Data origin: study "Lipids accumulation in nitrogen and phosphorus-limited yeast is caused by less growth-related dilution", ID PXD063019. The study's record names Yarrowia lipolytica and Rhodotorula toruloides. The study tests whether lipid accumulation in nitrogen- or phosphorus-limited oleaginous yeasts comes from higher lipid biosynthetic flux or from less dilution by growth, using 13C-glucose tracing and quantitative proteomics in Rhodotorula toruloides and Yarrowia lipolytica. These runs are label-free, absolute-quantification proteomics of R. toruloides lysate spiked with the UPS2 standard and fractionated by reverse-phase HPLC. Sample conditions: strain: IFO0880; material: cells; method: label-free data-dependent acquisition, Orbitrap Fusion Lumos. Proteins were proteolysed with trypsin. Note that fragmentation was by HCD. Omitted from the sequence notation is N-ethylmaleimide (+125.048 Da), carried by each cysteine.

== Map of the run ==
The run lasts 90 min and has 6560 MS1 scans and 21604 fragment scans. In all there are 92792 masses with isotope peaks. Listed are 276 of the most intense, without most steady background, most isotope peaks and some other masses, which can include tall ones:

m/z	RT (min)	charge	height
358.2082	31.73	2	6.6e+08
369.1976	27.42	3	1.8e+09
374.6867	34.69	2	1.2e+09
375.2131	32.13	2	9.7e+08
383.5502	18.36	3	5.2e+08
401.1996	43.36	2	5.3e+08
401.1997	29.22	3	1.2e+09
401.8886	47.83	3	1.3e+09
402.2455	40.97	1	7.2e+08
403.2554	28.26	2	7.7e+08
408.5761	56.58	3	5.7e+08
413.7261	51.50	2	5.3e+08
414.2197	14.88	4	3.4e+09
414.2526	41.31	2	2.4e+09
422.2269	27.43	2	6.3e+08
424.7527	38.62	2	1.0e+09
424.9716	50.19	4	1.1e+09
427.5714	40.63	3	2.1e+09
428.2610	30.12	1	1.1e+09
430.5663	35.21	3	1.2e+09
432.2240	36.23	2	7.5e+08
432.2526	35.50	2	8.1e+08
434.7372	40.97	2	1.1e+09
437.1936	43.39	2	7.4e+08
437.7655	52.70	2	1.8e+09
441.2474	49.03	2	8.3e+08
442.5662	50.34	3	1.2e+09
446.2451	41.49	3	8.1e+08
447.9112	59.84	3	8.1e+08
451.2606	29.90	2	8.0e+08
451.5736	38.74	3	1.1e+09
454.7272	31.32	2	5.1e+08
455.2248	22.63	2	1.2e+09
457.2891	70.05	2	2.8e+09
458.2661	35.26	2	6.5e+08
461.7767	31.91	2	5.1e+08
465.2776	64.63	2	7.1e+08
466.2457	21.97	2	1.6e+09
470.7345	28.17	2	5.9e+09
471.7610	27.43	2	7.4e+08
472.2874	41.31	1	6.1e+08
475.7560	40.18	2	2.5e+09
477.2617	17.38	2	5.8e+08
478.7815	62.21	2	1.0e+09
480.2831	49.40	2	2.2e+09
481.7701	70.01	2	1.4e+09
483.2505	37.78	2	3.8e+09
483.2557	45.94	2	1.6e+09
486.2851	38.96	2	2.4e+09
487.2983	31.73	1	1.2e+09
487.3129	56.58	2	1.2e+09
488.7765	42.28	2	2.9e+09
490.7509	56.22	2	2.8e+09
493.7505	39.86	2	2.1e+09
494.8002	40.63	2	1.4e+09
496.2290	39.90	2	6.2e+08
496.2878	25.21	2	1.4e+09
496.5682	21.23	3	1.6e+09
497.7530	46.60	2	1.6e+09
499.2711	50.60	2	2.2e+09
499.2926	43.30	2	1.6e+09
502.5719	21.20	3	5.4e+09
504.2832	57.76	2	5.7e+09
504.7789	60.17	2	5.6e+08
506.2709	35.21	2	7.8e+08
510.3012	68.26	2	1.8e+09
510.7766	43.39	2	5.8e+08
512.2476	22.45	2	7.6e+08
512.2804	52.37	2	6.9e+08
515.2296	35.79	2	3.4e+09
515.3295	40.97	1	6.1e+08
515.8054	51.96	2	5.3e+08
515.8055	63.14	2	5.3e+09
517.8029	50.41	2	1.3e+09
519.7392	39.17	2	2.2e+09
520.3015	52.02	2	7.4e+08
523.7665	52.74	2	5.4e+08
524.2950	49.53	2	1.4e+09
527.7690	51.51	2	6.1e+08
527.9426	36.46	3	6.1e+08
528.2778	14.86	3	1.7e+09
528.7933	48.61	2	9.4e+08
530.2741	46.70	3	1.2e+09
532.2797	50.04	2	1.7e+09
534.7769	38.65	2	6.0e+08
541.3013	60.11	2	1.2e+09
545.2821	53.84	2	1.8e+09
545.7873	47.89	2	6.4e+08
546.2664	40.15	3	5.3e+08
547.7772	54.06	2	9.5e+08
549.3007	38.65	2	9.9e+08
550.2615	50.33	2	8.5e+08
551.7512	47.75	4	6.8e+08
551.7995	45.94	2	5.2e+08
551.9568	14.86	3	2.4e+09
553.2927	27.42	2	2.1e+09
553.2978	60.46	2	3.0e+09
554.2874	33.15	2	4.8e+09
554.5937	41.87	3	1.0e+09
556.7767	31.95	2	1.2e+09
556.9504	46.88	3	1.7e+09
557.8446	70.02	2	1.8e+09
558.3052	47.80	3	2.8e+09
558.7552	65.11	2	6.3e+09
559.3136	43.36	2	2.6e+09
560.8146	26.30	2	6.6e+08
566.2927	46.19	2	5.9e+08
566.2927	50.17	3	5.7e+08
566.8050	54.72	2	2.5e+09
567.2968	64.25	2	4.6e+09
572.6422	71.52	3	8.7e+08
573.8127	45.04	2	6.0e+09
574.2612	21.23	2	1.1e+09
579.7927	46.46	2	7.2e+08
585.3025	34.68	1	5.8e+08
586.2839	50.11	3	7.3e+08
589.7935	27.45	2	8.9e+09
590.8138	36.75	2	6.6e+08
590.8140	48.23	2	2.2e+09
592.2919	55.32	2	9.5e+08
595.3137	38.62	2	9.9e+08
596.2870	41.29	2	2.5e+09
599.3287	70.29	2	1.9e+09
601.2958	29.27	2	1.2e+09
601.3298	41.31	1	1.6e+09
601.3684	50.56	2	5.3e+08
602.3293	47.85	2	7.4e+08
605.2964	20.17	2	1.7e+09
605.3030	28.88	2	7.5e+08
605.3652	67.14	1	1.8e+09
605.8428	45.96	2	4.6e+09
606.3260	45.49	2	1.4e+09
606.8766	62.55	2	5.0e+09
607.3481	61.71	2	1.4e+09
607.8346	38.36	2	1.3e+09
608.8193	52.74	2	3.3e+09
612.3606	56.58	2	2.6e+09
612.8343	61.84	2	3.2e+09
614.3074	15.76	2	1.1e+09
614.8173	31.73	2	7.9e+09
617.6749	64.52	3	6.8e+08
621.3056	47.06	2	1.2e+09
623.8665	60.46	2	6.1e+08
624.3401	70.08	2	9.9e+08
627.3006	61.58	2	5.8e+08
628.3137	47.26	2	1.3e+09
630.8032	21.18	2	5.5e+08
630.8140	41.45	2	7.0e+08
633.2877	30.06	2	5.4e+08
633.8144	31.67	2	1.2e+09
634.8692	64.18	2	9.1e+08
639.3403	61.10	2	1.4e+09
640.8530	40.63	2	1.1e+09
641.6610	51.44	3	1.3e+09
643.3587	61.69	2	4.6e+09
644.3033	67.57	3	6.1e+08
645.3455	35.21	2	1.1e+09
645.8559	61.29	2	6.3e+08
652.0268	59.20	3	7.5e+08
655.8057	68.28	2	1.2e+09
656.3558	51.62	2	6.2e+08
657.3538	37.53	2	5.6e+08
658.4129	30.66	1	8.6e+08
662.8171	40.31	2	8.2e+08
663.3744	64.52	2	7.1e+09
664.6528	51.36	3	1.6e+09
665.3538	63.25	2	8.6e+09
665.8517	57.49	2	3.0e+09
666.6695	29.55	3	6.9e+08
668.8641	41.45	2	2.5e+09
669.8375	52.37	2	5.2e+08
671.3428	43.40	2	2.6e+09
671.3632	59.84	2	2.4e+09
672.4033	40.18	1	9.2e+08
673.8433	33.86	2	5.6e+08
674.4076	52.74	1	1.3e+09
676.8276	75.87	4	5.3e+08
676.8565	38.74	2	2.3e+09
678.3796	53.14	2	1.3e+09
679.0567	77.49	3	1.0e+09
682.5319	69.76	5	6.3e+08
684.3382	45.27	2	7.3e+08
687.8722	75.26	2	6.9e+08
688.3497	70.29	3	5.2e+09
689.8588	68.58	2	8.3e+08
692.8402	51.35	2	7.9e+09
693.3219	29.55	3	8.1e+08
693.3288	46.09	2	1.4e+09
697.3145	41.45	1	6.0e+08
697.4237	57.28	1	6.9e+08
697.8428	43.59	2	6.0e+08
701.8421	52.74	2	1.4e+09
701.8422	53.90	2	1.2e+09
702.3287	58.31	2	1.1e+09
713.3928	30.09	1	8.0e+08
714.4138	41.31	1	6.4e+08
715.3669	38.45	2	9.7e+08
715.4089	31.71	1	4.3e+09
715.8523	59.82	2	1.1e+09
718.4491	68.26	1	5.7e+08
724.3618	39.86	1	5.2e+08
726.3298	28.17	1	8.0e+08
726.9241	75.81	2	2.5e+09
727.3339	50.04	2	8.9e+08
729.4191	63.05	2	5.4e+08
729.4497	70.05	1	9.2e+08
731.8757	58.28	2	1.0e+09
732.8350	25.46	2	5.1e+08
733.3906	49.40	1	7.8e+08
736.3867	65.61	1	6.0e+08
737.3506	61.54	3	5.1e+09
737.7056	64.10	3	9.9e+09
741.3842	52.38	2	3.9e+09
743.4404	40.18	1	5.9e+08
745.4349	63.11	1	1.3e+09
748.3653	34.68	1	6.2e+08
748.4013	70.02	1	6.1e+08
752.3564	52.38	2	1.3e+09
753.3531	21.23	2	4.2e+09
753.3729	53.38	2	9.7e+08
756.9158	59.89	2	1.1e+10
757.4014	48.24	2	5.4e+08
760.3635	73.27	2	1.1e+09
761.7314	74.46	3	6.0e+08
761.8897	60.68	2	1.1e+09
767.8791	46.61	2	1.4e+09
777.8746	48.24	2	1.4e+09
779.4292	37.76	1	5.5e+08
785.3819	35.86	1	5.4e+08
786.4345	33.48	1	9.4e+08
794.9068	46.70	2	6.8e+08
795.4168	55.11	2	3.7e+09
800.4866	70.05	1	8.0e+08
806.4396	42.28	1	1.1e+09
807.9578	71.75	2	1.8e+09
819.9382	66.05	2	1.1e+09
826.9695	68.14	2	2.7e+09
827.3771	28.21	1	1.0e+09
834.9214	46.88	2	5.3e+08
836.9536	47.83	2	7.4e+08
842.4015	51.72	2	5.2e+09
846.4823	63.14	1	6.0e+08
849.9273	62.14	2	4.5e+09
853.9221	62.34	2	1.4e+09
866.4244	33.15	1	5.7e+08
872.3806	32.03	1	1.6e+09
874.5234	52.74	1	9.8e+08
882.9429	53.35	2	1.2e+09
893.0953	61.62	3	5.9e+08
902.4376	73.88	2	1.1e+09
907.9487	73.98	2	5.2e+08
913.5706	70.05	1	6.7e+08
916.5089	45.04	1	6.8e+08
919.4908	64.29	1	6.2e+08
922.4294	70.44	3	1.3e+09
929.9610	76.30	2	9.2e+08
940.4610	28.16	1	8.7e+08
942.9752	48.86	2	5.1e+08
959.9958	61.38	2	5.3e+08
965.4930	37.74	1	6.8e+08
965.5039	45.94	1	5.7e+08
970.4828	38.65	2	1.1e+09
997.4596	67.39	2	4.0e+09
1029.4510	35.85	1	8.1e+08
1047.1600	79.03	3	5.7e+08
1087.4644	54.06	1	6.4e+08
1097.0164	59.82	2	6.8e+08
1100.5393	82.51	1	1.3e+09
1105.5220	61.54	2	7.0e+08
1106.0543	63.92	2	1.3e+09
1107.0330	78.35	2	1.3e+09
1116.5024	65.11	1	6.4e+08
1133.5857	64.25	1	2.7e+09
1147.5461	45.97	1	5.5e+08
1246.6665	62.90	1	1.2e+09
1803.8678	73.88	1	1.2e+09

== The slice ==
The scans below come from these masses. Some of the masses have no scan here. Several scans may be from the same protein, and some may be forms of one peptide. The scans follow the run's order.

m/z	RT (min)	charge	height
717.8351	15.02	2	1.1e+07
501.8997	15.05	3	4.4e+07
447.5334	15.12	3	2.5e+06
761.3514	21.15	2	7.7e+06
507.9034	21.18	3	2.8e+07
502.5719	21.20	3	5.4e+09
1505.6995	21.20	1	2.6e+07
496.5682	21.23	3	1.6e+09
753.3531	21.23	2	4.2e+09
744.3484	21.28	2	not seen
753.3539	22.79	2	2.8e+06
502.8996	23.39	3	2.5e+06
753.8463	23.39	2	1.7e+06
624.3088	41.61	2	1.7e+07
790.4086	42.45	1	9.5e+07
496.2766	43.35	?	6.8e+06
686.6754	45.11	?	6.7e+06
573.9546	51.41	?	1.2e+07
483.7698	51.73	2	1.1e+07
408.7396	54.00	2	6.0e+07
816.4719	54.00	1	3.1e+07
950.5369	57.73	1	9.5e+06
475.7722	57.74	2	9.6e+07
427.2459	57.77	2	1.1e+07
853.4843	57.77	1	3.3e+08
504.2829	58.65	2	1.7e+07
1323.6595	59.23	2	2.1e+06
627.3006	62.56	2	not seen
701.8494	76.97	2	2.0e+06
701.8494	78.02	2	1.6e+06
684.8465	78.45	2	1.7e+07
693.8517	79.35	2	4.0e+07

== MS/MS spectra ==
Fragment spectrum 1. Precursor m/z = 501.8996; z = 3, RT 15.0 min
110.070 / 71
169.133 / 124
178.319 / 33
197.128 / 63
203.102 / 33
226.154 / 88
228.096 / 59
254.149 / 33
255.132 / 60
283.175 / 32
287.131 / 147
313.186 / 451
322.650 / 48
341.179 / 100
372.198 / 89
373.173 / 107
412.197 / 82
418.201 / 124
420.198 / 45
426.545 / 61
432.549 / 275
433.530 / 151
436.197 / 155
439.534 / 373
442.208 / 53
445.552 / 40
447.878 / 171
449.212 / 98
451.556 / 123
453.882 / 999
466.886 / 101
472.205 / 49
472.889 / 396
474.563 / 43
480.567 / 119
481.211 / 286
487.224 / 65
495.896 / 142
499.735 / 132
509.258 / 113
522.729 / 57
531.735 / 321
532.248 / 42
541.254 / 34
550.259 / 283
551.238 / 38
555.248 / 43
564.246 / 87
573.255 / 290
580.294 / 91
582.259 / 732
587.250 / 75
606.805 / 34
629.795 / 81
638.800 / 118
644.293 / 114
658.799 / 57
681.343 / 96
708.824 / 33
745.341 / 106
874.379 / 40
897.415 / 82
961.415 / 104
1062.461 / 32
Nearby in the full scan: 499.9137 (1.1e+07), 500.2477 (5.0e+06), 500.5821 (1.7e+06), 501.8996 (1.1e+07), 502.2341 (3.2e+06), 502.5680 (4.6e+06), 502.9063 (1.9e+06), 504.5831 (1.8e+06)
Fragment annotation:
  436.20 y3+
  573.26 y4+
  287.13 y4++
  644.29 y5+
  322.65 y5++
  745.34 y6+
  373.17 y6++
  874.38 y7+
  961.42 y8+
  481.21 y8++
  1062.46 y9+
  531.74 y9++
  582.26 y10++
  638.80 y11++
  453.88 y12+++
  708.82 y13++
  472.89 y13+++
  228.10 b3+
  341.18 b4+
  372.20 y3-CH4SO+
  509.26 y4-CH4SO+
  555.25 y4-H2O+
  255.13 y4-CH4SO++
  580.29 y5-CH4SO+
  681.34 y6-CH4SO+
  897.42 y8-CH4SO+
  449.21 y8-CH4SO++
  472.21 y8-H2O++
  499.74 y9-CH4SO++
  522.73 y9-H2O++
  550.26 y10-CH4SO++
  606.81 y11-CH4SO++
  629.80 y11-H2O++
  313.19 a4+
  480.57 precursor-CH4SO+++
  495.90 precursor-H2O+++
  254.15 internal-GT(-18.01)L
  110.07 H immonium
Match: SGT(-18.01)LTTSETAHNM(+15.99)R - 0.65; or S(-18.01)GTLTTSETAHNM(+15.99)R - 0.15
Positional isomers that this scan does not fully resolve.
Source protein: Elongation factor 2 (AAT19DRAFT_14093, A0A2T0AAN7), if the peptide is right

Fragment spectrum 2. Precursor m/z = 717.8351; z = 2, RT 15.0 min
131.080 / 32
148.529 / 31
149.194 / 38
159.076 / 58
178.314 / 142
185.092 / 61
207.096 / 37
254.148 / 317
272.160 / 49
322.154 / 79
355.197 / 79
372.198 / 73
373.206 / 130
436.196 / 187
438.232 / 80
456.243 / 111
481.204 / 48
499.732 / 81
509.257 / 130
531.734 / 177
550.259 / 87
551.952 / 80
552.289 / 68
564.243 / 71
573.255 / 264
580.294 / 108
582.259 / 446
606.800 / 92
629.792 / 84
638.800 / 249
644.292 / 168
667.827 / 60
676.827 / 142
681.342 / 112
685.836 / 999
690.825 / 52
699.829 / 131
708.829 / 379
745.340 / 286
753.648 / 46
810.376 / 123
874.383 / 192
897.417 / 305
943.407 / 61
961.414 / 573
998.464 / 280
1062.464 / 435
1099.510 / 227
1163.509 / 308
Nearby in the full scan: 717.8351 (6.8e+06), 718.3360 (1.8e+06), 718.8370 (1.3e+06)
Fragment annotation:
  322.15 y2+
  436.20 y3+
  573.26 y4+
  644.29 y5+
  745.34 y6+
  874.38 y7+
  961.41 y8+
  1062.46 y9+
  531.73 y9++
  1163.51 y10+
  582.26 y10++
  638.80 y11++
  159.08 b2+
  272.16 b3+
  373.21 b4+
  372.20 y3-CH4SO+
  509.26 y4-CH4SO+
  580.29 y5-CH4SO+
  681.34 y6-CH4SO+
  897.42 y8-CH4SO+
  943.41 y8-H2O+
  998.46 y9-CH4SO+
  499.73 y9-CH4SO++
  1099.51 y10-CH4SO+
  550.26 y10-CH4SO++
  606.80 y11-CH4SO++
  629.79 y11-H2O++
  254.15 b3-H2O+
  355.20 b4-H2O+
  456.24 b5-H2O+
  131.08 a2+
  685.84 precursor-CH4SO++
  708.83 precursor-H2O++
Match: GTLTTSETAHNM(+15.99)R - 0.99
Source protein: Elongation factor 2 (AAT19DRAFT_14093, A0A2T0AAN7)

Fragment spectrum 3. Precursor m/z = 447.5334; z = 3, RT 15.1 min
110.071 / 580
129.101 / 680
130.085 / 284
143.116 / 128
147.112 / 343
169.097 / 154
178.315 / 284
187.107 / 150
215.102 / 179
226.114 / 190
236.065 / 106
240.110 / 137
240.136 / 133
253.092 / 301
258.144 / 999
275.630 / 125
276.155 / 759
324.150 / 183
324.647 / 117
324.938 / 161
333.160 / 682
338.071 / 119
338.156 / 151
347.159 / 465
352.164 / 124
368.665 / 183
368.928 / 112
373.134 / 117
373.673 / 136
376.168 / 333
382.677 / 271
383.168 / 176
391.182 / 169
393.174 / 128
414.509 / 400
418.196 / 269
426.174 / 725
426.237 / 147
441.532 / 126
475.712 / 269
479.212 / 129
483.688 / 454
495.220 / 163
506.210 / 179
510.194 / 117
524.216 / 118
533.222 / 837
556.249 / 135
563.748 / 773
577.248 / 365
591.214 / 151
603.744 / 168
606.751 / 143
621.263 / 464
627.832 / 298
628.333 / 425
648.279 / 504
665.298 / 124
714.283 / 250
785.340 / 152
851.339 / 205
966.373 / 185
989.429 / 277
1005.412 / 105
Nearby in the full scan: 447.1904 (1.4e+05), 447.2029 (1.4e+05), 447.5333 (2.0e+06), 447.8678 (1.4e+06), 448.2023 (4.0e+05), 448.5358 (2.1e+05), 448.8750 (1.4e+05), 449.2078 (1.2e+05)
Fragment annotation:
  147.11 y1+
  276.16 y2+
  391.18 y3+
  506.21 y4+
  577.25 y5+
  648.28 y6+
  324.65 y6++
  785.34 y7+
  393.17 y7++
  989.43 y9+
  495.22 y9++
  563.75 y10++
  376.17 y10+++
  621.26 y11++
  414.51 y11+++
  215.10 b2+
  352.16 b3+
  556.25 b5+
  347.16 b6++
  382.68 b7++
  418.20 b8++
  475.71 b9++
  533.22 b10++
  129.10 y1-H2O+
  130.09 y1-NH3+
  258.14 y2-H2O+
  338.16 b6-H2O++
  373.67 b7-H2O++
  524.22 b10-H2O++
  187.11 a2+
  441.53 precursor-H2O+++
  253.09 internal-DH
  373.13 internal-AADD
  479.21 internal-HGFH
  110.07 H immonium
Match: VDHGFHAADDEK - 0.99
Source protein: Adenine deaminase (FGENESH: predicted gene_9.407, A0A0K3CL68)

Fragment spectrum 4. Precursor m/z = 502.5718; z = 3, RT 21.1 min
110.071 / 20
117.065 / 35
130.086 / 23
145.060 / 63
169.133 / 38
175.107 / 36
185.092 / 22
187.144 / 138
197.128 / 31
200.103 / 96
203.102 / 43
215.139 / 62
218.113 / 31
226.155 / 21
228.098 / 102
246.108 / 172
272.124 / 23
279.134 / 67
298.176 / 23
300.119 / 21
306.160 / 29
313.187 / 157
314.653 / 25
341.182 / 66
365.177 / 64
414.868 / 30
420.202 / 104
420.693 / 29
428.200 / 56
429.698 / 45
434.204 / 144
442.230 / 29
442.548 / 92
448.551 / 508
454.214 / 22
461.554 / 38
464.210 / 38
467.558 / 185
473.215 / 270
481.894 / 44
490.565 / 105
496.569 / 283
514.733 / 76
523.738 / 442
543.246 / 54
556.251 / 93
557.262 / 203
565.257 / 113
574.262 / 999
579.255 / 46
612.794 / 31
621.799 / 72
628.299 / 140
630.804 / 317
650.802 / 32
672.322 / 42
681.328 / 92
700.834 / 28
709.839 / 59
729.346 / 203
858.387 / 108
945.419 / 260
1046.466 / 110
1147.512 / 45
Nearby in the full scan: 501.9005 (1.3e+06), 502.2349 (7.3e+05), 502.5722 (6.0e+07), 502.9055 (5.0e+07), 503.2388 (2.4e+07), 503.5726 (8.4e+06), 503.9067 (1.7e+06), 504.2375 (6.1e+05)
Fragment annotation:
  306.16 y2+
  420.20 y3+
  557.26 y4+
  279.13 y4++
  628.30 y5+
  314.65 y5++
  729.35 y6+
  365.18 y6++
  858.39 y7+
  429.70 y7++
  945.42 y8+
  473.22 y8++
  1046.47 y9+
  523.74 y9++
  1147.51 y10+
  574.26 y10++
  630.80 y11++
  681.33 y12++
  709.84 y13++
  145.06 b2+
  246.11 b3+
  420.69 y7-H2O++
  464.21 y8-H2O++
  514.73 y9-H2O++
  565.26 y10-H2O++
  621.80 y11-H2O++
  672.32 y12-H2O++
  700.83 y13-H2O++
  228.10 b3-H2O+
  341.18 b4-H2O+
  442.23 b5-H2O+
  117.07 a2+
  218.11 a3+
  496.57 precursor-H2O+++
  175.11 internal-TT-CO
  185.09 internal-TT-H2O
  187.14 internal-TL-CO
  197.13 internal-TL-H2O
  203.10 internal-TT
  215.14 internal-TL
  110.07 H immonium
Match: SGTLTTSETAHNMR - 0.99
Source protein: Elongation factor 2 (AAT19DRAFT_14093, A0A2T0AAN7)

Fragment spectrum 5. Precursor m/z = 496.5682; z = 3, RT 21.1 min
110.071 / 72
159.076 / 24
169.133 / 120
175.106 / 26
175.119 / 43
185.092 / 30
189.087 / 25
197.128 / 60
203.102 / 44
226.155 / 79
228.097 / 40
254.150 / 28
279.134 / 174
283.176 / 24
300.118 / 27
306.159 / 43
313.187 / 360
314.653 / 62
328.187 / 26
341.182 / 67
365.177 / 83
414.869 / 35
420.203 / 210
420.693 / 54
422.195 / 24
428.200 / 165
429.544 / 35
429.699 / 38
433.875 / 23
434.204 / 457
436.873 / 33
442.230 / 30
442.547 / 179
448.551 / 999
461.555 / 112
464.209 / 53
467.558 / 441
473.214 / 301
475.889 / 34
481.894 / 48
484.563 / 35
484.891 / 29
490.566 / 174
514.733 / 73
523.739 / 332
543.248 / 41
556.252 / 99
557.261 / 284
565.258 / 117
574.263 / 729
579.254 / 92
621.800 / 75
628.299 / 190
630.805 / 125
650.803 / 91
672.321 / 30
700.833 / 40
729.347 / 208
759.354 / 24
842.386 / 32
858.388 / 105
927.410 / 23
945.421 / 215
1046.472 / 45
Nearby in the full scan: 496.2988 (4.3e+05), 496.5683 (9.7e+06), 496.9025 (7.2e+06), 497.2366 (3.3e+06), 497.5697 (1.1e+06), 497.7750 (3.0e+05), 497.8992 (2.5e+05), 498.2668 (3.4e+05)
Relative to scan 4, this peptide measures about 18.01 Da lighter. The peaks in common include scan 4's y7+, y7++, y8+, y8++, y9+, y9++, y10++ and y11++. Moved by the same mass, divided by the ion's charge: scan 4's b3+ to 228.10, y12++ to 672.32, y13++ to 700.83.
Fragment annotation:
  175.12 y1+
  306.16 y2+
  420.20 y3+
  557.26 y4+
  279.13 y4++
  628.30 y5+
  314.65 y5++
  729.35 y6+
  365.18 y6++
  858.39 y7+
  429.70 y7++
  945.42 y8+
  473.21 y8++
  1046.47 y9+
  523.74 y9++
  574.26 y10++
  630.81 y11++
  672.32 y12++
  448.55 y12+++
  700.83 y13++
  467.56 y13+++
  228.10 b3+
  341.18 b4+
  442.23 b5+
  759.35 b8+
  420.69 y7-H2O++
  927.41 y8-H2O+
  464.21 y8-H2O++
  514.73 y9-H2O++
  565.26 y10-H2O++
  621.80 y11-H2O++
  842.39 b9-H2O+
  313.19 a4+
  490.57 precursor-H2O+++
  169.13 internal-T(-18.01)L-CO
  175.11 internal-TT-CO
  185.09 internal-TT-H2O
  189.09 internal-TS
  197.13 internal-T(-18.01)L
  203.10 internal-TT
  254.15 internal-GT(-18.01)L
  110.07 H immonium
Match: SGT(-18.01)LTTSETAHNMR - 0.65; or SGTLT(-18.01)TSETAHNMR - 0.25
Positional isomers that this scan does not fully resolve.
Source protein: Elongation factor 2 (AAT19DRAFT_14093, A0A2T0AAN7)

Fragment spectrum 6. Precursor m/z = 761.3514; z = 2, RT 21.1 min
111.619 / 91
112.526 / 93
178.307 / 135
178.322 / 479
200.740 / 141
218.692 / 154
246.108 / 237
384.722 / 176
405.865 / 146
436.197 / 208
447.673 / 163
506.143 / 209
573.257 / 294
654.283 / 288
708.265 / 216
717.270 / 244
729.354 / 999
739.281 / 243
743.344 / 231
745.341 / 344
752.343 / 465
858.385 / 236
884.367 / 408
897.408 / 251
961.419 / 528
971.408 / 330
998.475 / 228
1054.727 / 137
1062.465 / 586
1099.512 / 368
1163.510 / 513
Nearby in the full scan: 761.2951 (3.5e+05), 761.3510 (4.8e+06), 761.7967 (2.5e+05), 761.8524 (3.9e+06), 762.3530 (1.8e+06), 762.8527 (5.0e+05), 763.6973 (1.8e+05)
Against scan 4, the neutral mass is about 15.99 Da heavier. Shared peaks include that scan's b3+. Moved by the same mass: that scan's y3+ to 436.20, y4+ to 573.26, y6+ to 745.34, y8+ to 961.42, y9+ to 1062.47.
Fragment annotation:
  436.20 y3+
  573.26 y4+
  745.34 y6+
  961.42 y8+
  1062.47 y9+
  1163.51 y10+
  246.11 b3+
  1099.51 y10-CH4SO+
  729.35 precursor-CH4SO++
  752.34 precursor-H2O++
Match: SGTLTTSETAHNM(+15.99)R - 0.99
Source protein: Elongation factor 2 (AAT19DRAFT_14093, A0A2T0AAN7)

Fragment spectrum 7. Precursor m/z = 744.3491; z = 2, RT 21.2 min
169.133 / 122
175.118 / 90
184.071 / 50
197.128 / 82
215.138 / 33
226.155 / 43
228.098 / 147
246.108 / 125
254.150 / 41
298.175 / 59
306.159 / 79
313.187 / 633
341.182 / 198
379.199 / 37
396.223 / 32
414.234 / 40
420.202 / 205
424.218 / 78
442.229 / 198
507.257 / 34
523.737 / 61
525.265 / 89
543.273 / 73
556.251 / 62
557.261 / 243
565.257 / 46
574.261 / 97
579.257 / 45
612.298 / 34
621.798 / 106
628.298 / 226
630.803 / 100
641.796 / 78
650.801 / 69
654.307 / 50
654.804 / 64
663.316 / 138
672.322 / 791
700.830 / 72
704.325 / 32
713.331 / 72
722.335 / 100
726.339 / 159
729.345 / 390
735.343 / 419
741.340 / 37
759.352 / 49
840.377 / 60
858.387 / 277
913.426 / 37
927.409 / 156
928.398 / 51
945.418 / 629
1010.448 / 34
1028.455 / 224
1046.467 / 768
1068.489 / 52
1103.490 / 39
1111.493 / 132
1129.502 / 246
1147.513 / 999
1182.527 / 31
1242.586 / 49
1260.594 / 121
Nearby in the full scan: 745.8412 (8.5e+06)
Compared with scan 4, this peptide measures about 18.01 Da lighter. Shared peaks include that scan's y3+, y4+, y5+, y6+, y7+, y8+, y9+ and y9++. Moved by the same mass, divided by the ion's charge: that scan's y10+ to 1129.50, y10++ to 565.26, y11++ to 621.80, y12++ to 672.32, y13++ to 700.83.
Fragment annotation:
  175.12 y1+
  306.16 y2+
  420.20 y3+
  557.26 y4+
  628.30 y5+
  729.35 y6+
  858.39 y7+
  945.42 y8+
  1046.47 y9+
  523.74 y9++
  1129.50 y10+
  565.26 y10++
  1242.59 y11+
  621.80 y11++
  672.32 y12++
  700.83 y13++
  246.11 b3+
  442.23 b5+
  543.27 b6+
  759.35 b8+
  1068.49 b11+
  1182.53 b12+
  840.38 y7-H2O+
  927.41 y8-H2O+
  928.40 y8-NH3+
  1028.46 y9-H2O+
  1111.49 y10-H2O+
  556.25 y10-H2O++
  663.32 y12-H2O++
  228.10 b3-H2O+
  341.18 b4-H2O+
  424.22 b5-H2O+
  525.27 b6-H2O+
  612.30 b7-H2O+
  741.34 b8-H2O+
  913.43 b10-H2O+
  414.23 a5+
  735.34 precursor-H2O++
  169.13 internal-LT(-18.01)-CO
  197.13 internal-LT(-18.01)
  215.14 internal-TL
  298.18 internal-TLT(-18.01)
Match: SGTLT(-18.01)TSETAHNMR - 0.70; or SGT(-18.01)LTTSETAHNMR - 0.10
Positional isomers that this scan does not fully resolve.
Source protein: Elongation factor 2 (AAT19DRAFT_14093, A0A2T0AAN7)

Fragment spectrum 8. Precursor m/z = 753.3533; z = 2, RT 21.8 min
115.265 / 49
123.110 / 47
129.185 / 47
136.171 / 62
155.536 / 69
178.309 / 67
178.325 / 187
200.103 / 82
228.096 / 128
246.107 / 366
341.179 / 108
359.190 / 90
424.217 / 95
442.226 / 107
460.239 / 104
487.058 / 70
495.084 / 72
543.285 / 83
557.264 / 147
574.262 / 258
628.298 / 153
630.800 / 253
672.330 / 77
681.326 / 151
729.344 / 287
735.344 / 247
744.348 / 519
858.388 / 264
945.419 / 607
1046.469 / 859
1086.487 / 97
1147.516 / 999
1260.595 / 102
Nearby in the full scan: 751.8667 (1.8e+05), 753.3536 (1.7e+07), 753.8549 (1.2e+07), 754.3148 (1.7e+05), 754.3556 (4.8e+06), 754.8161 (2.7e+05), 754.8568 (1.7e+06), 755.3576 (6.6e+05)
Same neutral mass as scan 4, at another charge. Recurring here: that scan's y6+, y7+, y8+, y9+, y10+, y10++, y11++ and y12++.
Fragment annotation:
  557.26 y4+
  628.30 y5+
  729.34 y6+
  858.39 y7+
  945.42 y8+
  1046.47 y9+
  1147.52 y10+
  574.26 y10++
  1260.60 y11+
  630.80 y11++
  681.33 y12++
  246.11 b3+
  359.19 b4+
  460.24 b5+
  228.10 b3-H2O+
  341.18 b4-H2O+
  442.23 b5-H2O+
  744.35 precursor-H2O++
Match: SGTLTTSETAHNMR - 0.99
Source protein: Elongation factor 2 (AAT19DRAFT_14093, A0A2T0AAN7)

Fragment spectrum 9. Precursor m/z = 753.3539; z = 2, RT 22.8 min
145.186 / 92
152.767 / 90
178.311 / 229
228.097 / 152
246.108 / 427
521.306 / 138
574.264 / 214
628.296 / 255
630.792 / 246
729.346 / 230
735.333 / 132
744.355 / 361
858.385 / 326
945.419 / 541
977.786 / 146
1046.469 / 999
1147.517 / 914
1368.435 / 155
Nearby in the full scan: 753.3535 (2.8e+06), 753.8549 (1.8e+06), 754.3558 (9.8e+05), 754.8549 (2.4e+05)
Same neutral mass as scan 4, at another charge, but 2 min later. Recurring here: scan 4's y5+, y6+, y7+, y8+, y9+, y10+, y10++ and y11++.
Fragment annotation:
  628.30 y5+
  729.35 y6+
  858.39 y7+
  945.42 y8+
  1046.47 y9+
  1147.52 y10+
  574.26 y10++
  630.79 y11++
  246.11 b3+
  228.10 b3-H2O+
  744.36 precursor-H2O++
Match: SGTLTTSETAHNMR - 0.99
Source protein: Elongation factor 2 (AAT19DRAFT_14093, A0A2T0AAN7)

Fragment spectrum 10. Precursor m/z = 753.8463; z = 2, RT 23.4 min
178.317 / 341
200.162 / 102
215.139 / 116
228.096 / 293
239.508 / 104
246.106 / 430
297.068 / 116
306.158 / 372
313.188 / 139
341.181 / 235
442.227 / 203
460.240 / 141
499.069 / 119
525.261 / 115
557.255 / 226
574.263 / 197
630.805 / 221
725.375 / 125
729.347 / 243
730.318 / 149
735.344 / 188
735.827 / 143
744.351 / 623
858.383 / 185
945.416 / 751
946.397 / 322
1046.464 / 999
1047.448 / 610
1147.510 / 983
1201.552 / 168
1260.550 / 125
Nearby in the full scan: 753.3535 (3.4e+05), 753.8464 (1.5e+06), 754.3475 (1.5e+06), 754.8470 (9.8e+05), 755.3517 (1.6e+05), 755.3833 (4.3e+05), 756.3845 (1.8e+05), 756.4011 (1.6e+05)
Fragment annotation:
  306.16 y2+
  557.26 y4+
  729.35 y6+
  858.38 y7+
  945.42 y8+
  1046.46 y9+
  1147.51 y10+
  574.26 y10++
  630.81 y11++
  246.11 b3+
  460.24 b5+
  228.10 b3-H2O+
  341.18 b4-H2O+
  442.23 b5-H2O+
  744.35 precursor-H2O++
  215.14 internal-TL
Match: SGTLTTSETAHNMR isolated at M+1 - 0.85
Source protein: Elongation factor 2 (AAT19DRAFT_14093, A0A2T0AAN7)

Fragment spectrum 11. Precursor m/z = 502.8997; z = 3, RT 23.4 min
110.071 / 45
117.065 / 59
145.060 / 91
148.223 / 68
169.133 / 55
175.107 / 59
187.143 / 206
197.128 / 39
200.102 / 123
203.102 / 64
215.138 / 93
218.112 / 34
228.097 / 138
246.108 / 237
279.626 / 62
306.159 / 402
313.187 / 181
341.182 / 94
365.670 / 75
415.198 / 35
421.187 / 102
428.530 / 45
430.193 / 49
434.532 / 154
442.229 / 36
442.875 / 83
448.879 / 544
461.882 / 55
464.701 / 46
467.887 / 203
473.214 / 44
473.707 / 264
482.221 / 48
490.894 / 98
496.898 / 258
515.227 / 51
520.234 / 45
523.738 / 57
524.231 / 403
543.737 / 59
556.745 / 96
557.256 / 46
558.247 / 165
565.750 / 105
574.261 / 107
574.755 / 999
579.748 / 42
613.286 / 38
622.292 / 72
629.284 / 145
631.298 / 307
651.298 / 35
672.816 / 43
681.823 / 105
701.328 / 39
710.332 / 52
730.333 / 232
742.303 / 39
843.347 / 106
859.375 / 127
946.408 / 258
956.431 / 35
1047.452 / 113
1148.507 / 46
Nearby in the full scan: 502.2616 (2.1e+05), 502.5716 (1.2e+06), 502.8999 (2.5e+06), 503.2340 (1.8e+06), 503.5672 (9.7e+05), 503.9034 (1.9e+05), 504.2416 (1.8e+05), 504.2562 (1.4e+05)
Against scan 4, the neutral mass is about 0.98 Da heavier. Shared peaks include scan 4's b2+, b3+ and y2+. Moved by the same mass, divided by the ion's charge: that scan's y3+ to 421.19, y4+ to 558.25, y4++ to 279.63, y5+ to 629.28, y6+ to 730.33.
Fragment annotation:
  306.16 y2+
  421.19 y3+
  558.25 y4+
  279.63 y4++
  629.28 y5+
  730.33 y6+
  365.67 y6++
  859.38 y7+
  430.19 y7++
  946.41 y8+
  473.71 y8++
  1047.45 y9+
  524.23 y9++
  1148.51 y10+
  574.76 y10++
  631.30 y11++
  681.82 y12++
  710.33 y13++
  145.06 b2+
  246.11 b3+
  464.70 y8-H2O++
  515.23 y9-H2O++
  565.75 y10-H2O++
  622.29 y11-H2O++
  672.82 y12-H2O++
  701.33 y13-H2O++
  228.10 b3-H2O+
  341.18 b4-H2O+
  442.23 b5-H2O+
  117.07 a2+
  218.11 a3+
  496.90 precursor-H2O+++
  175.11 internal-TT-CO
  187.14 internal-TL-CO
  197.13 internal-TL-H2O
  203.10 internal-TT
  215.14 internal-TL
  110.07 H immonium
Match: SGTLTTSETAHN(+0.98)MR - 0.99
Source protein: Elongation factor 2 (AAT19DRAFT_14093, A0A2T0AAN7)

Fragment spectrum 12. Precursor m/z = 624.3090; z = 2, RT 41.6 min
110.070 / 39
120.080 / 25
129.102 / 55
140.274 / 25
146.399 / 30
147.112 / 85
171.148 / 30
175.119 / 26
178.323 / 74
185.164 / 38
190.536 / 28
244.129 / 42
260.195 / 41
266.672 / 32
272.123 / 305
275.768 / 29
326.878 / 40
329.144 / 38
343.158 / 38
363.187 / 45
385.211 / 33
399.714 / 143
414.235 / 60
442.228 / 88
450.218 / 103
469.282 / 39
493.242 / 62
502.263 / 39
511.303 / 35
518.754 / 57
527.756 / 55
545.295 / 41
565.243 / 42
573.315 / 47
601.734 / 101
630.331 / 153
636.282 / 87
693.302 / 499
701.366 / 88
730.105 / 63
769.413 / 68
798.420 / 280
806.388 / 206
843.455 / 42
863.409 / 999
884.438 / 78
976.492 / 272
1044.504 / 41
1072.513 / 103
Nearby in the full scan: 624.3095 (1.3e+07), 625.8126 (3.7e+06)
Fragment annotation:
  147.11 y1+
  363.19 y3+
  450.22 y4+
  565.24 y5+
  636.28 y6+
  693.30 y7+
  806.39 y8+
  863.41 y9+
  976.49 y10+
  272.12 b3+
  385.21 b4+
  442.23 b5+
  129.10 y1-H2O+
  244.13 a3+
  414.24 a5+
Match: GDVIGLGADSSEK - 0.99
Source protein: Adenine deaminase (FGENESH: predicted gene_9.407, A0A0K3CL68)

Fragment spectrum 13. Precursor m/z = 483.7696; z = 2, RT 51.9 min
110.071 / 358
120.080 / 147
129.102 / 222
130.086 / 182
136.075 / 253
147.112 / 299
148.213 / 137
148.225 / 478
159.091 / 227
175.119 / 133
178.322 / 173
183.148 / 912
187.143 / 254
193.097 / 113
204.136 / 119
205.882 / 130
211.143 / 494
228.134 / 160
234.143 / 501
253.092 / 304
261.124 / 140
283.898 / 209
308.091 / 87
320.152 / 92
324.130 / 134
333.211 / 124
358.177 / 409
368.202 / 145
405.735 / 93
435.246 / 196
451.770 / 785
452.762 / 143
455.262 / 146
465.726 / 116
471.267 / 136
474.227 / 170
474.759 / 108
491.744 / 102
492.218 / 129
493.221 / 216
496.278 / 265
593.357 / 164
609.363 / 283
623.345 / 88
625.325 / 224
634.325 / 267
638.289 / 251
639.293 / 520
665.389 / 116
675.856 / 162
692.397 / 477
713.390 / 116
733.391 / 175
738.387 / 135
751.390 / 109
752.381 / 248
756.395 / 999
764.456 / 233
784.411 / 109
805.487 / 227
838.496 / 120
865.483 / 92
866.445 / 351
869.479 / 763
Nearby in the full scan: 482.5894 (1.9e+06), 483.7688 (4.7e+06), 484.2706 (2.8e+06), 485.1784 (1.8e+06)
Fragment annotation:
  147.11 y1+
  234.14 y2+
  333.21 y3+
  496.28 y4+
  609.36 y5+
  756.40 y6+
  869.48 y7+
  435.25 y7++
  211.14 b2+
  358.18 b3+
  471.27 b4+
  634.33 b5+
  733.39 b6+
  129.10 y1-H2O+
  130.09 y1-NH3+
  692.40 y6-CH4SO+
  738.39 y6-H2O+
  183.15 a2+
  451.77 precursor-CH4SO++
  474.76 precursor-H2O++
  261.12 internal-LM(+15.99)
  136.08 Y immonium
Match: PLM(+15.99)LYVSK - 0.99
Source protein: Elongation factor 2 (AAT19DRAFT_14093, A0A2T0AAN7)

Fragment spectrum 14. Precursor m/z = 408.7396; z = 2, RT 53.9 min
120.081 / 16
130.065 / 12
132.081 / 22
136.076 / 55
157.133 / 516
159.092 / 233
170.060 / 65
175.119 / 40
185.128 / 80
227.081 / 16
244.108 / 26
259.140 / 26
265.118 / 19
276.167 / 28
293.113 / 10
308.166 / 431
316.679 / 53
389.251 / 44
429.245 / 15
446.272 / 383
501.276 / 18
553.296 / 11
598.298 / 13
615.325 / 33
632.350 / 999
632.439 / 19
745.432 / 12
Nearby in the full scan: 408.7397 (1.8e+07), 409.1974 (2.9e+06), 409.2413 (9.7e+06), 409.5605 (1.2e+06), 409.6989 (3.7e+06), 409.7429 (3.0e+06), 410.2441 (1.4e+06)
Fragment annotation:
  175.12 y1+
  276.17 y2+
  389.25 y3+
  446.27 y4+
  632.35 y5+
  316.68 y5++
  745.43 y6+
  185.13 b2+
  259.14 y2-NH3+
  429.25 y4-NH3+
  615.33 y5-NH3+
  308.17 y5-NH3++
  157.13 a2+
  244.11 internal-WG
  159.09 W immonium
Match: AIWGLTR - 0.98
Source protein: Putative ribosomal protein L6 (FGENESH: predicted gene_13.170, A0A0K3CLE7)

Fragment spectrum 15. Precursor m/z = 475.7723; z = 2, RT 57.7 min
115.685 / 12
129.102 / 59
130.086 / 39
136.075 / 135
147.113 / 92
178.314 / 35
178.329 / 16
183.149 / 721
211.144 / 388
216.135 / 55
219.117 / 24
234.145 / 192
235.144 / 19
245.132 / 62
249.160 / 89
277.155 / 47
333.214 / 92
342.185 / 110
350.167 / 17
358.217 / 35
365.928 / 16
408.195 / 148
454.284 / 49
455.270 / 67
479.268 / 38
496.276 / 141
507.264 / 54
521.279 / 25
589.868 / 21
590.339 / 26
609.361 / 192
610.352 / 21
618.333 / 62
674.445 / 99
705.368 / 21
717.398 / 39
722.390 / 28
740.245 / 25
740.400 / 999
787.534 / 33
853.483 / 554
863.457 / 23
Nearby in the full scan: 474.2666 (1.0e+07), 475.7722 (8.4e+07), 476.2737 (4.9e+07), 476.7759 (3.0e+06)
Relative to scan 13, the neutral mass is about 15.99 Da lighter. The peaks in common include scan 13's b2+, y1+, y2+, y3+, y4+ and y5+. Shifted by that mass: that scan's b3+ to 342.19, b4+ to 455.27, b5+ to 618.33, b6+ to 717.40, y6+ to 740.40.
Fragment annotation:
  147.11 y1+
  234.15 y2+
  333.21 y3+
  496.28 y4+
  609.36 y5+
  740.40 y6+
  853.48 y7+
  211.14 b2+
  342.19 b3+
  455.27 b4+
  618.33 b5+
  717.40 b6+
  129.10 y1-H2O+
  130.09 y1-NH3+
  216.14 y2-H2O+
  722.39 y6-H2O+
  183.15 a2+
  590.34 a5+
  245.13 internal-LM
  249.16 internal-LY-CO
  277.16 internal-LY
  358.22 internal-LML
  408.20 internal-MLY
  507.26 internal-MLYV
  521.28 internal-LMLY
  136.08 Y immonium
Match: PLMLYVSK - 0.99
Source protein: Elongation factor 2 (AAT19DRAFT_14093, A0A2T0AAN7)

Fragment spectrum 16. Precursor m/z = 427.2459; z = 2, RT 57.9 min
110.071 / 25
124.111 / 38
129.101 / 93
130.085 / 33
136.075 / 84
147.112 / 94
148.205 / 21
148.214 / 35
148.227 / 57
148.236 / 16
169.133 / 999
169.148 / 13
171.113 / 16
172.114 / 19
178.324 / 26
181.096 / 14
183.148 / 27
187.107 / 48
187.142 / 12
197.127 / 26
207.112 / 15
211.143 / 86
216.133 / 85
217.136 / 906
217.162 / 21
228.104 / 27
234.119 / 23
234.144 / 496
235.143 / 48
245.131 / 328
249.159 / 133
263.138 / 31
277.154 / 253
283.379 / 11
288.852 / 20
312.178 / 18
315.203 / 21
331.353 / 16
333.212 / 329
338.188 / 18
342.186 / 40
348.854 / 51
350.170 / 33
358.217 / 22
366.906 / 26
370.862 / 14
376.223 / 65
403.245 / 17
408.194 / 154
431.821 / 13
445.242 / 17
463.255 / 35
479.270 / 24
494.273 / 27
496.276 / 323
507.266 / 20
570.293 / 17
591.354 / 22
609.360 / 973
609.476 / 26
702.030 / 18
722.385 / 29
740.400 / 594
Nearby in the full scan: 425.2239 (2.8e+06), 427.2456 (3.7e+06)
Compared with scan 15, the neutral mass is about 97.05 Da lighter. The two peak together, so the shorter may have broken off the longer in the ion source. Shared peaks include scan 15's y1+, y2+, y3+, y4+, y5+ and y6+. Moved by the same mass: scan 15's b3+ to 245.13 (b2+ here), b4+ to 358.22 (b3+ here).
Fragment annotation:
  147.11 y1+
  234.14 y2+
  333.21 y3+
  496.28 y4+
  609.36 y5+
  740.40 y6+
  245.13 b2+
  358.22 b3+
  129.10 y1-H2O+
  130.09 y1-NH3+
  216.13 y2-H2O+
  315.20 y3-H2O+
  591.35 y5-H2O+
  722.39 y6-H2O+
  217.14 a2+
  187.11 internal-VS
  235.14 internal-YV-CO
  249.16 internal-LY-CO
  263.14 internal-YV
  277.15 internal-LY
  350.17 internal-YVS
  376.22 internal-LYV
  408.19 internal-MLY
  463.26 internal-LYVS
  507.27 internal-MLYV
  136.08 Y immonium
Match: LMLYVSK - 0.99
Source protein: Elongation factor 2 (AAT19DRAFT_14093, A0A2T0AAN7)

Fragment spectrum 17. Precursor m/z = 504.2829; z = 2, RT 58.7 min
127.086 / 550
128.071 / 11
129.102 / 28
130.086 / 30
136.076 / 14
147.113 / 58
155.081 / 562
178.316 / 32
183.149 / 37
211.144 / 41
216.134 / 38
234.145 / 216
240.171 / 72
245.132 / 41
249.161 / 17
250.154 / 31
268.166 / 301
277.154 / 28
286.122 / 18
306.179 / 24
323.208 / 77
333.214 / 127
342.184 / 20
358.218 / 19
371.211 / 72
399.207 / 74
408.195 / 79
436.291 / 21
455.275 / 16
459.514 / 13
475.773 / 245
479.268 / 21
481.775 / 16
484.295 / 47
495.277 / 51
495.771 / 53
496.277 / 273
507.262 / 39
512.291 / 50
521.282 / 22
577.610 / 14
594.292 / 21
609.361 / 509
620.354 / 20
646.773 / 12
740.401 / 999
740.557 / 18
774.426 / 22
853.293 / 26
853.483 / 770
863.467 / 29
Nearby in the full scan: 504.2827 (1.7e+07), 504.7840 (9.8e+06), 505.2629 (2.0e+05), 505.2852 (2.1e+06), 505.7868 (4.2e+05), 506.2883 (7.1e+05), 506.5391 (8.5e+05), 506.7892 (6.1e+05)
Relative to scan 15, the neutral mass is about 57.02 Da heavier. Recurring here: that scan's y1+, y2+, y3+, y4+, y5+, y6+ and y7+. Shifted by that mass: that scan's b2+ to 268.17 (b3+ here), b3+ to 399.21 (b4+ here), b4+ to 512.29 (b5+ here), b6+ to 774.43 (b7+ here).
Fragment annotation:
  147.11 y1+
  234.15 y2+
  333.21 y3+
  496.28 y4+
  609.36 y5+
  740.40 y6+
  853.48 y7+
  475.77 y8++
  155.08 b2+
  268.17 b3+
  399.21 b4+
  512.29 b5+
  774.43 b7+
  129.10 y1-H2O+
  130.09 y1-NH3+
  216.13 y2-H2O+
  250.15 b3-H2O+
  127.09 a2+
  240.17 a3+
  371.21 a4+
  484.30 a5+
  495.28 precursor-H2O++
  495.77 precursor-NH3++
  183.15 internal-PL-CO
  211.14 internal-PL
  245.13 internal-LM
  249.16 internal-LY-CO
  277.15 internal-LY
  342.18 internal-PLM
  358.22 internal-LML
  408.20 internal-MLY
  507.26 internal-MLYV
  521.28 internal-LMLY
  136.08 Y immonium
Match: GPLMLYVSK - 0.99
Source protein: Elongation factor 2 (AAT19DRAFT_14093, A0A2T0AAN7)

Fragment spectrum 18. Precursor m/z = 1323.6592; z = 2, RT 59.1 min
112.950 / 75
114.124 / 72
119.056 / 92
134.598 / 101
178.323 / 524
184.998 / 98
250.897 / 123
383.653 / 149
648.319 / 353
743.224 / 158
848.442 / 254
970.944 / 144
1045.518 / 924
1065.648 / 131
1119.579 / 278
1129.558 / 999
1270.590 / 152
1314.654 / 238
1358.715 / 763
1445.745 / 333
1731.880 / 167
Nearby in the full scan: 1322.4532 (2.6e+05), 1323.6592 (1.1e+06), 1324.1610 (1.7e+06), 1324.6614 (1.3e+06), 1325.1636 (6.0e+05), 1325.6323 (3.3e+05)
Fragment annotation:
  648.32 y6+
  848.44 y8+
  1119.58 y11+
  1358.72 y14+
  1445.75 y15+
  1731.88 y19+
  1045.52 y23++
  1129.56 y25++
  1270.59 b15-H2O+
  1314.65 precursor-H2O++
Match: LSSTPAPSSSGSAASPAAGTLTVSIDDAK - 0.90
Source protein: Putative ribosomal protein L6 (FGENESH: predicted gene_13.170, A0A0K3CLE7)

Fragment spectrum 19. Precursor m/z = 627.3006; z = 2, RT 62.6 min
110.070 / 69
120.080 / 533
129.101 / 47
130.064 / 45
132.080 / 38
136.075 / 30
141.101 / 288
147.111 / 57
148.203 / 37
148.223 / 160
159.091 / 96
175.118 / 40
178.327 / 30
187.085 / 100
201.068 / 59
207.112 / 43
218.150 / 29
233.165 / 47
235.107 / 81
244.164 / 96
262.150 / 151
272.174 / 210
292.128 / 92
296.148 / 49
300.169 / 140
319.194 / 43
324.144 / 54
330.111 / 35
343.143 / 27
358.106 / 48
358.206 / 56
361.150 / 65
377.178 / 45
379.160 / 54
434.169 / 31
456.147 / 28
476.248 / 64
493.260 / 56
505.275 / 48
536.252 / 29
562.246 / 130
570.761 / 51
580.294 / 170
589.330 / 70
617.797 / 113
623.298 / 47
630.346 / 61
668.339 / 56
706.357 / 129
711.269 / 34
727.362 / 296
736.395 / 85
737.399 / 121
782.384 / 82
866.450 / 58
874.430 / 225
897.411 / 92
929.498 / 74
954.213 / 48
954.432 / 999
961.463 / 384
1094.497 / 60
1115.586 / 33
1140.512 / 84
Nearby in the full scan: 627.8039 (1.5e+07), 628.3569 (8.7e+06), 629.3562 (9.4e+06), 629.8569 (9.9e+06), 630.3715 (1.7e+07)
Fragment annotation:
  147.11 y1+
  244.16 y2+
  358.21 y3+
  505.28 y4+
  668.34 y5+
  782.38 y6+
  897.41 y7+
  954.43 y8+
  1140.51 y9+
  570.76 y9++
  300.17 b2+
  129.10 y1-H2O+
  562.25 y9-NH3++
  272.17 a2+
  120.08 F immonium
  136.08 Y immonium
  159.09 W immonium
Match: LWGDNYFNPK - 0.99
Source protein: Elongation factor 2 (AAT19DRAFT_14093, A0A2T0AAN7)

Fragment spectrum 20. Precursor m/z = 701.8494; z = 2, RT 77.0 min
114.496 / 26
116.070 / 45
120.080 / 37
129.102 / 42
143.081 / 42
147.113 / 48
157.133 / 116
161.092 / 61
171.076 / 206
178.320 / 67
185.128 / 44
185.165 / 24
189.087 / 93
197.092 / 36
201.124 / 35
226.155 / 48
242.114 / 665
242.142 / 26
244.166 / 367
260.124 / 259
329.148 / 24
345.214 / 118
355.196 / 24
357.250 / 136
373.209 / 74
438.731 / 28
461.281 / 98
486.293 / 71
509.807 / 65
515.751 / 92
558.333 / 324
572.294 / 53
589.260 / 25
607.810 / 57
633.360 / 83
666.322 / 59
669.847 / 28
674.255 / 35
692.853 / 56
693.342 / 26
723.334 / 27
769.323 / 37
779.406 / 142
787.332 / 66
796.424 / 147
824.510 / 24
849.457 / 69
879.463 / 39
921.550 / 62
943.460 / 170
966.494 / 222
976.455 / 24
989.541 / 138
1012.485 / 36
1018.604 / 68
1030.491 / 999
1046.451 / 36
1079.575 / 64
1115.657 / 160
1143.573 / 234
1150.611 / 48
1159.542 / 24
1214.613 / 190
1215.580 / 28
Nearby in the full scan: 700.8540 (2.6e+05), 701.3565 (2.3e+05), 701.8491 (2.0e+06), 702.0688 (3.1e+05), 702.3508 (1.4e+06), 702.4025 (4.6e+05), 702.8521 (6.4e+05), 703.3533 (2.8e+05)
Fragment annotation:
  147.11 y1+
  244.17 y2+
  357.25 y3+
  486.29 y4+
  633.36 y5+
  796.42 y6+
  943.46 y7+
  1030.49 y8+
  515.75 y8++
  1143.57 y9+
  572.29 y9++
  1214.61 y10+
  607.81 y10++
  189.09 b2+
  260.12 b3+
  373.21 b4+
  1046.45 b9+
  1159.54 b10+
  129.10 y1-H2O+
  226.16 y2-H2O+
  879.46 y7-CH4SO+
  966.49 y8-CH4SO+
  1012.49 y8-H2O+
  1079.58 y9-CH4SO+
  1150.61 y10-CH4SO+
  171.08 b2-H2O+
  242.11 b3-H2O+
  355.20 b4-H2O+
  589.26 b6-H2O+
  161.09 a2+
  345.21 a4+
  669.85 precursor-CH4SO++
  693.34 precursor-NH3++
  157.13 internal-AI-CO
  185.13 internal-AI
  201.12 internal-IS
  120.08 F immonium
Match: STAISM(+15.99)YFELPK - 0.99
Source protein: Elongation factor 2 (AAT19DRAFT_14093, A0A2T0AAN7)

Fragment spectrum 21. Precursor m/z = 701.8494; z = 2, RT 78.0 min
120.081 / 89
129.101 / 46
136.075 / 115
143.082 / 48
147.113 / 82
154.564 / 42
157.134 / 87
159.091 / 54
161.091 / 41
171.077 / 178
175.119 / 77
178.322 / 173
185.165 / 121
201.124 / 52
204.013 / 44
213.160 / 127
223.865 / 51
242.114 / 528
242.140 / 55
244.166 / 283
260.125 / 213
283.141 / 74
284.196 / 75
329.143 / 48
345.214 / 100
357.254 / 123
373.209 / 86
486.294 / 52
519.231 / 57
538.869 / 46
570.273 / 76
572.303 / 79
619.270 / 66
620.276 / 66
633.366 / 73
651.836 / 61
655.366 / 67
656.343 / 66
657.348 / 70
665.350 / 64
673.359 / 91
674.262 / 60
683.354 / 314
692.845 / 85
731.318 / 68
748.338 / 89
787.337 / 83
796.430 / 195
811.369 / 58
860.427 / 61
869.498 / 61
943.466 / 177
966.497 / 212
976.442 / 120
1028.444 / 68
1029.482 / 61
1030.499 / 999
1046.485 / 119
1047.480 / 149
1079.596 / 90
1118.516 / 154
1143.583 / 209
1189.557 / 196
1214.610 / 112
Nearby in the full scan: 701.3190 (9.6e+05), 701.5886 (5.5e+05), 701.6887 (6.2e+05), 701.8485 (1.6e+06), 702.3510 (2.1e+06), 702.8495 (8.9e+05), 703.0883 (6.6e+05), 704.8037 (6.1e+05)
Same precursor as scan 20. The peaks in common include scan 20's y4+, y5+, y6+, y7+, y8+, y9+, y9++ and y10+.
Fragment annotation:
  147.11 y1+
  244.17 y2+
  357.25 y3+
  486.29 y4+
  633.37 y5+
  796.43 y6+
  943.47 y7+
  1030.50 y8+
  1143.58 y9+
  572.30 y9++
  1214.61 y10+
  260.13 b3+
  373.21 b4+
  966.50 y8-CH4SO+
  171.08 b2-H2O+
  242.11 b3-H2O+
  1028.44 b9-H2O+
  161.09 a2+
  345.21 a4+
  692.85 precursor-H2O++
  201.12 internal-IS
  120.08 F immonium
  136.08 Y immonium
Match: STAISM(+15.99)YFELPK - 0.99
Source protein: Elongation factor 2 (AAT19DRAFT_14093, A0A2T0AAN7)

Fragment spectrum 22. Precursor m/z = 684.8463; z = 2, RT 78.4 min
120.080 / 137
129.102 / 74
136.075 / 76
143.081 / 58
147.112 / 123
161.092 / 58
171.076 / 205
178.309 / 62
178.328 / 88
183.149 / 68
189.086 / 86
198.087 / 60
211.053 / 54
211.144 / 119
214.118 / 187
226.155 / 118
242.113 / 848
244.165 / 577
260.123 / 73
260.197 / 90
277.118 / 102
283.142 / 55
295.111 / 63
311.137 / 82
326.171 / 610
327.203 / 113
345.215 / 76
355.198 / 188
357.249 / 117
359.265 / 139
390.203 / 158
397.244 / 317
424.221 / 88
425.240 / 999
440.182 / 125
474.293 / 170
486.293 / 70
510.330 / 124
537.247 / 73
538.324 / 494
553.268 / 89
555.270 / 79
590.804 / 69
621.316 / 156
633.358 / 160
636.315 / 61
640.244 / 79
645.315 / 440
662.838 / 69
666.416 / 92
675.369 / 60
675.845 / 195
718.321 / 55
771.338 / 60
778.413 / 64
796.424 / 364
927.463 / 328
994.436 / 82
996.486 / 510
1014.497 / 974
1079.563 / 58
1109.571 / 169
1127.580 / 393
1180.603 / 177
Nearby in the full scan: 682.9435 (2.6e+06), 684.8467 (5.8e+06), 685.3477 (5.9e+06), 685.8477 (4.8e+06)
Compared with scan 20, this peptide measures about 34.01 Da lighter. The peaks in common include scan 20's b2+, b3+, y1+, y2+, y3+, y4+, y5+ and y6+. Shifted by that mass, divided by the ion's charge: scan 20's y8+ to 996.49, y9+ to 1109.57, y10+ to 1180.60, y10++ to 590.80.
Fragment annotation:
  147.11 y1+
  244.17 y2+
  357.25 y3+
  486.29 y4+
  633.36 y5+
  796.42 y6+
  927.46 y7+
  996.49 y8+
  1109.57 y9+
  1180.60 y10+
  590.80 y10++
  189.09 b2+
  260.12 b3+
  129.10 y1-H2O+
  226.16 y2-H2O+
  778.41 y6-H2O+
  390.20 y6-NH3++
  171.08 b2-H2O+
  242.11 b3-H2O+
  355.20 b4-H2O+
  424.22 b5-H2O+
  718.32 b7-H2O+
  994.44 b9-H2O+
  161.09 a2+
  675.85 precursor-H2O++
  183.15 internal-LP-CO
  211.14 internal-LP
  277.12 internal-FE
  283.14 internal-YF-CO
  295.11 internal-MY
  311.14 internal-YF
  440.18 internal-YFE
  553.27 internal-YFEL
  120.08 F immonium
  136.08 Y immonium
Match: STAIS(-18.01)MYFELPK - 0.75
Source protein: Elongation factor 2 (AAT19DRAFT_14093, A0A2T0AAN7), if the peptide is right

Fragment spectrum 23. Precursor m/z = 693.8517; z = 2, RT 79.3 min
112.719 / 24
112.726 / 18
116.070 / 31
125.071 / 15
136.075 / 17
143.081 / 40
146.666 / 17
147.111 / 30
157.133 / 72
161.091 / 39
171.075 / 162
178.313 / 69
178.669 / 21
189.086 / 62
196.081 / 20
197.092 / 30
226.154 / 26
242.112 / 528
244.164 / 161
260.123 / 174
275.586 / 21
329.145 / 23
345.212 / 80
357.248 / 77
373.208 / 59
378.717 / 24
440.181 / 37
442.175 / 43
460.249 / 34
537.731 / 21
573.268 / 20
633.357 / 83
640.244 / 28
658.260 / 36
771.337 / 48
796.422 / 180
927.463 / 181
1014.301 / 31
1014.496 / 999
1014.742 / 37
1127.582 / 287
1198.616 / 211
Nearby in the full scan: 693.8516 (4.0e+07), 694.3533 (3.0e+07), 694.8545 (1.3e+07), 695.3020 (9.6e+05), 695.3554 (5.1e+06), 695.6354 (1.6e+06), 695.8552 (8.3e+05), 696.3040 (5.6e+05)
Compared with scan 20, the neutral mass is about 16.00 Da lighter. The peaks in common include that scan's b2+, b3+, b4+, y1+, y2+, y3+, y5+ and y6+. Shifted by that mass: scan 20's y7+ to 927.46, y8+ to 1014.50, y9+ to 1127.58, y10+ to 1198.62.
Fragment annotation:
  147.11 y1+
  244.16 y2+
  357.25 y3+
  633.36 y5+
  796.42 y6+
  927.46 y7+
  1014.50 y8+
  1127.58 y9+
  1198.62 y10+
  189.09 b2+
  260.12 b3+
  373.21 b4+
  460.25 b5+
  226.15 y2-H2O+
  171.08 b2-H2O+
  242.11 b3-H2O+
  573.27 b6-H2O+
  161.09 a2+
  345.21 a4+
  440.18 internal-YFE
  442.18 internal-MYF
  136.08 Y immonium
Match: STAISMYFELPK - 0.99
Source protein: Elongation factor 2 (AAT19DRAFT_14093, A0A2T0AAN7)

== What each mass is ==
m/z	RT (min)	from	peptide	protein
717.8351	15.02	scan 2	GTLTTSETAHNM(+15.99)R	Elongation factor 2 (A0A2T0AAN7)
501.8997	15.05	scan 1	SGT(-18.01)LTTSETAHNM(+15.99)R (uncertain)	Elongation factor 2 (A0A2T0AAN7), if the peptide is right
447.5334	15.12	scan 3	VDHGFHAADDEK	Adenine deaminase (A0A0K3CL68)
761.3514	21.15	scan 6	SGTLTTSETAHNM(+15.99)R	Elongation factor 2 (A0A2T0AAN7)
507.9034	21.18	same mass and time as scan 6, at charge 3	SGTLTTSETAHNM(+15.99)R	Elongation factor 2 (A0A2T0AAN7)
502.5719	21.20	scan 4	SGTLTTSETAHNMR	Elongation factor 2 (A0A2T0AAN7)
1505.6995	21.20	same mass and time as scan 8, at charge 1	SGTLTTSETAHNMR	Elongation factor 2 (A0A2T0AAN7)
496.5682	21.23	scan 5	SGT(-18.01)LTTSETAHNMR (site uncertain)	Elongation factor 2 (A0A2T0AAN7)
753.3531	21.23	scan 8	SGTLTTSETAHNMR	Elongation factor 2 (A0A2T0AAN7)
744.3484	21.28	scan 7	SGTLT(-18.01)TSETAHNMR (site uncertain)	Elongation factor 2 (A0A2T0AAN7)
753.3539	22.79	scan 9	SGTLTTSETAHNMR	Elongation factor 2 (A0A2T0AAN7)
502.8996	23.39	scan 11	SGTLTTSETAHN(+0.98)MR	Elongation factor 2 (A0A2T0AAN7)
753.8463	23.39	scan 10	SGTLTTSETAHNMR isolated at M+1	Elongation factor 2 (A0A2T0AAN7)
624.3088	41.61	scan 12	GDVIGLGADSSEK	Adenine deaminase (A0A0K3CL68)
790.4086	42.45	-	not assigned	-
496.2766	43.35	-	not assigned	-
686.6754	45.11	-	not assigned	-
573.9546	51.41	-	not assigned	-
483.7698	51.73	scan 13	PLM(+15.99)LYVSK	Elongation factor 2 (A0A2T0AAN7)
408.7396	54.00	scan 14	AIWGLTR	Putative ribosomal protein L6 (A0A0K3CLE7)
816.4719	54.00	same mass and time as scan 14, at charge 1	AIWGLTR	Putative ribosomal protein L6 (A0A0K3CLE7)
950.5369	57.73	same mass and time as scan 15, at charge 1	PLMLYVSK	Elongation factor 2 (A0A2T0AAN7)
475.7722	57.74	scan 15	PLMLYVSK	Elongation factor 2 (A0A2T0AAN7)
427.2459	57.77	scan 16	LMLYVSK	Elongation factor 2 (A0A2T0AAN7)
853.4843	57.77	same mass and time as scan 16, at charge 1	LMLYVSK	Elongation factor 2 (A0A2T0AAN7)
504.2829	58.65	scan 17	GPLMLYVSK	Elongation factor 2 (A0A2T0AAN7)
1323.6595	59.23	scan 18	LSSTPAPSSSGSAASPAAGTLTVSIDDAK	Putative ribosomal protein L6 (A0A0K3CLE7)
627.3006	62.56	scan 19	LWGDNYFNPK	Elongation factor 2 (A0A2T0AAN7)
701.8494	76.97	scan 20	STAISM(+15.99)YFELPK	Elongation factor 2 (A0A2T0AAN7)
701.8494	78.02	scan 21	STAISM(+15.99)YFELPK	Elongation factor 2 (A0A2T0AAN7)
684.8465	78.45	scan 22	STAIS(-18.01)MYFELPK (uncertain)	Elongation factor 2 (A0A2T0AAN7), if the peptide is right
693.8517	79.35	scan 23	STAISMYFELPK	Elongation factor 2 (A0A2T0AAN7)

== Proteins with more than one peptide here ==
- Scans 2, 4, 5, 6, 7, 8, 9, 10, 11, 13, 15, 16, 17, 19, 20, 21 and 23: 7 peptides of Elongation factor 2 (AAT19DRAFT_14093, A0A2T0AAN7). These scans cover residues 116-127, 288-297, 420-428 and 510-523 of its 886 residues. Scans 1 and 22 may belong here too.
- Scans 3 and 12: 2 peptides of Adenine deaminase (FGENESH: predicted gene_9.407, A0A0K3CL68). These scans cover residues 694-706 and 753-764 of its 877 residues.
- Scans 14 and 18: 2 peptides of Putative ribosomal protein L6 (FGENESH: predicted gene_13.170, A0A0K3CLE7). These scans cover residues 90-118 and 124-130 of its 248 residues.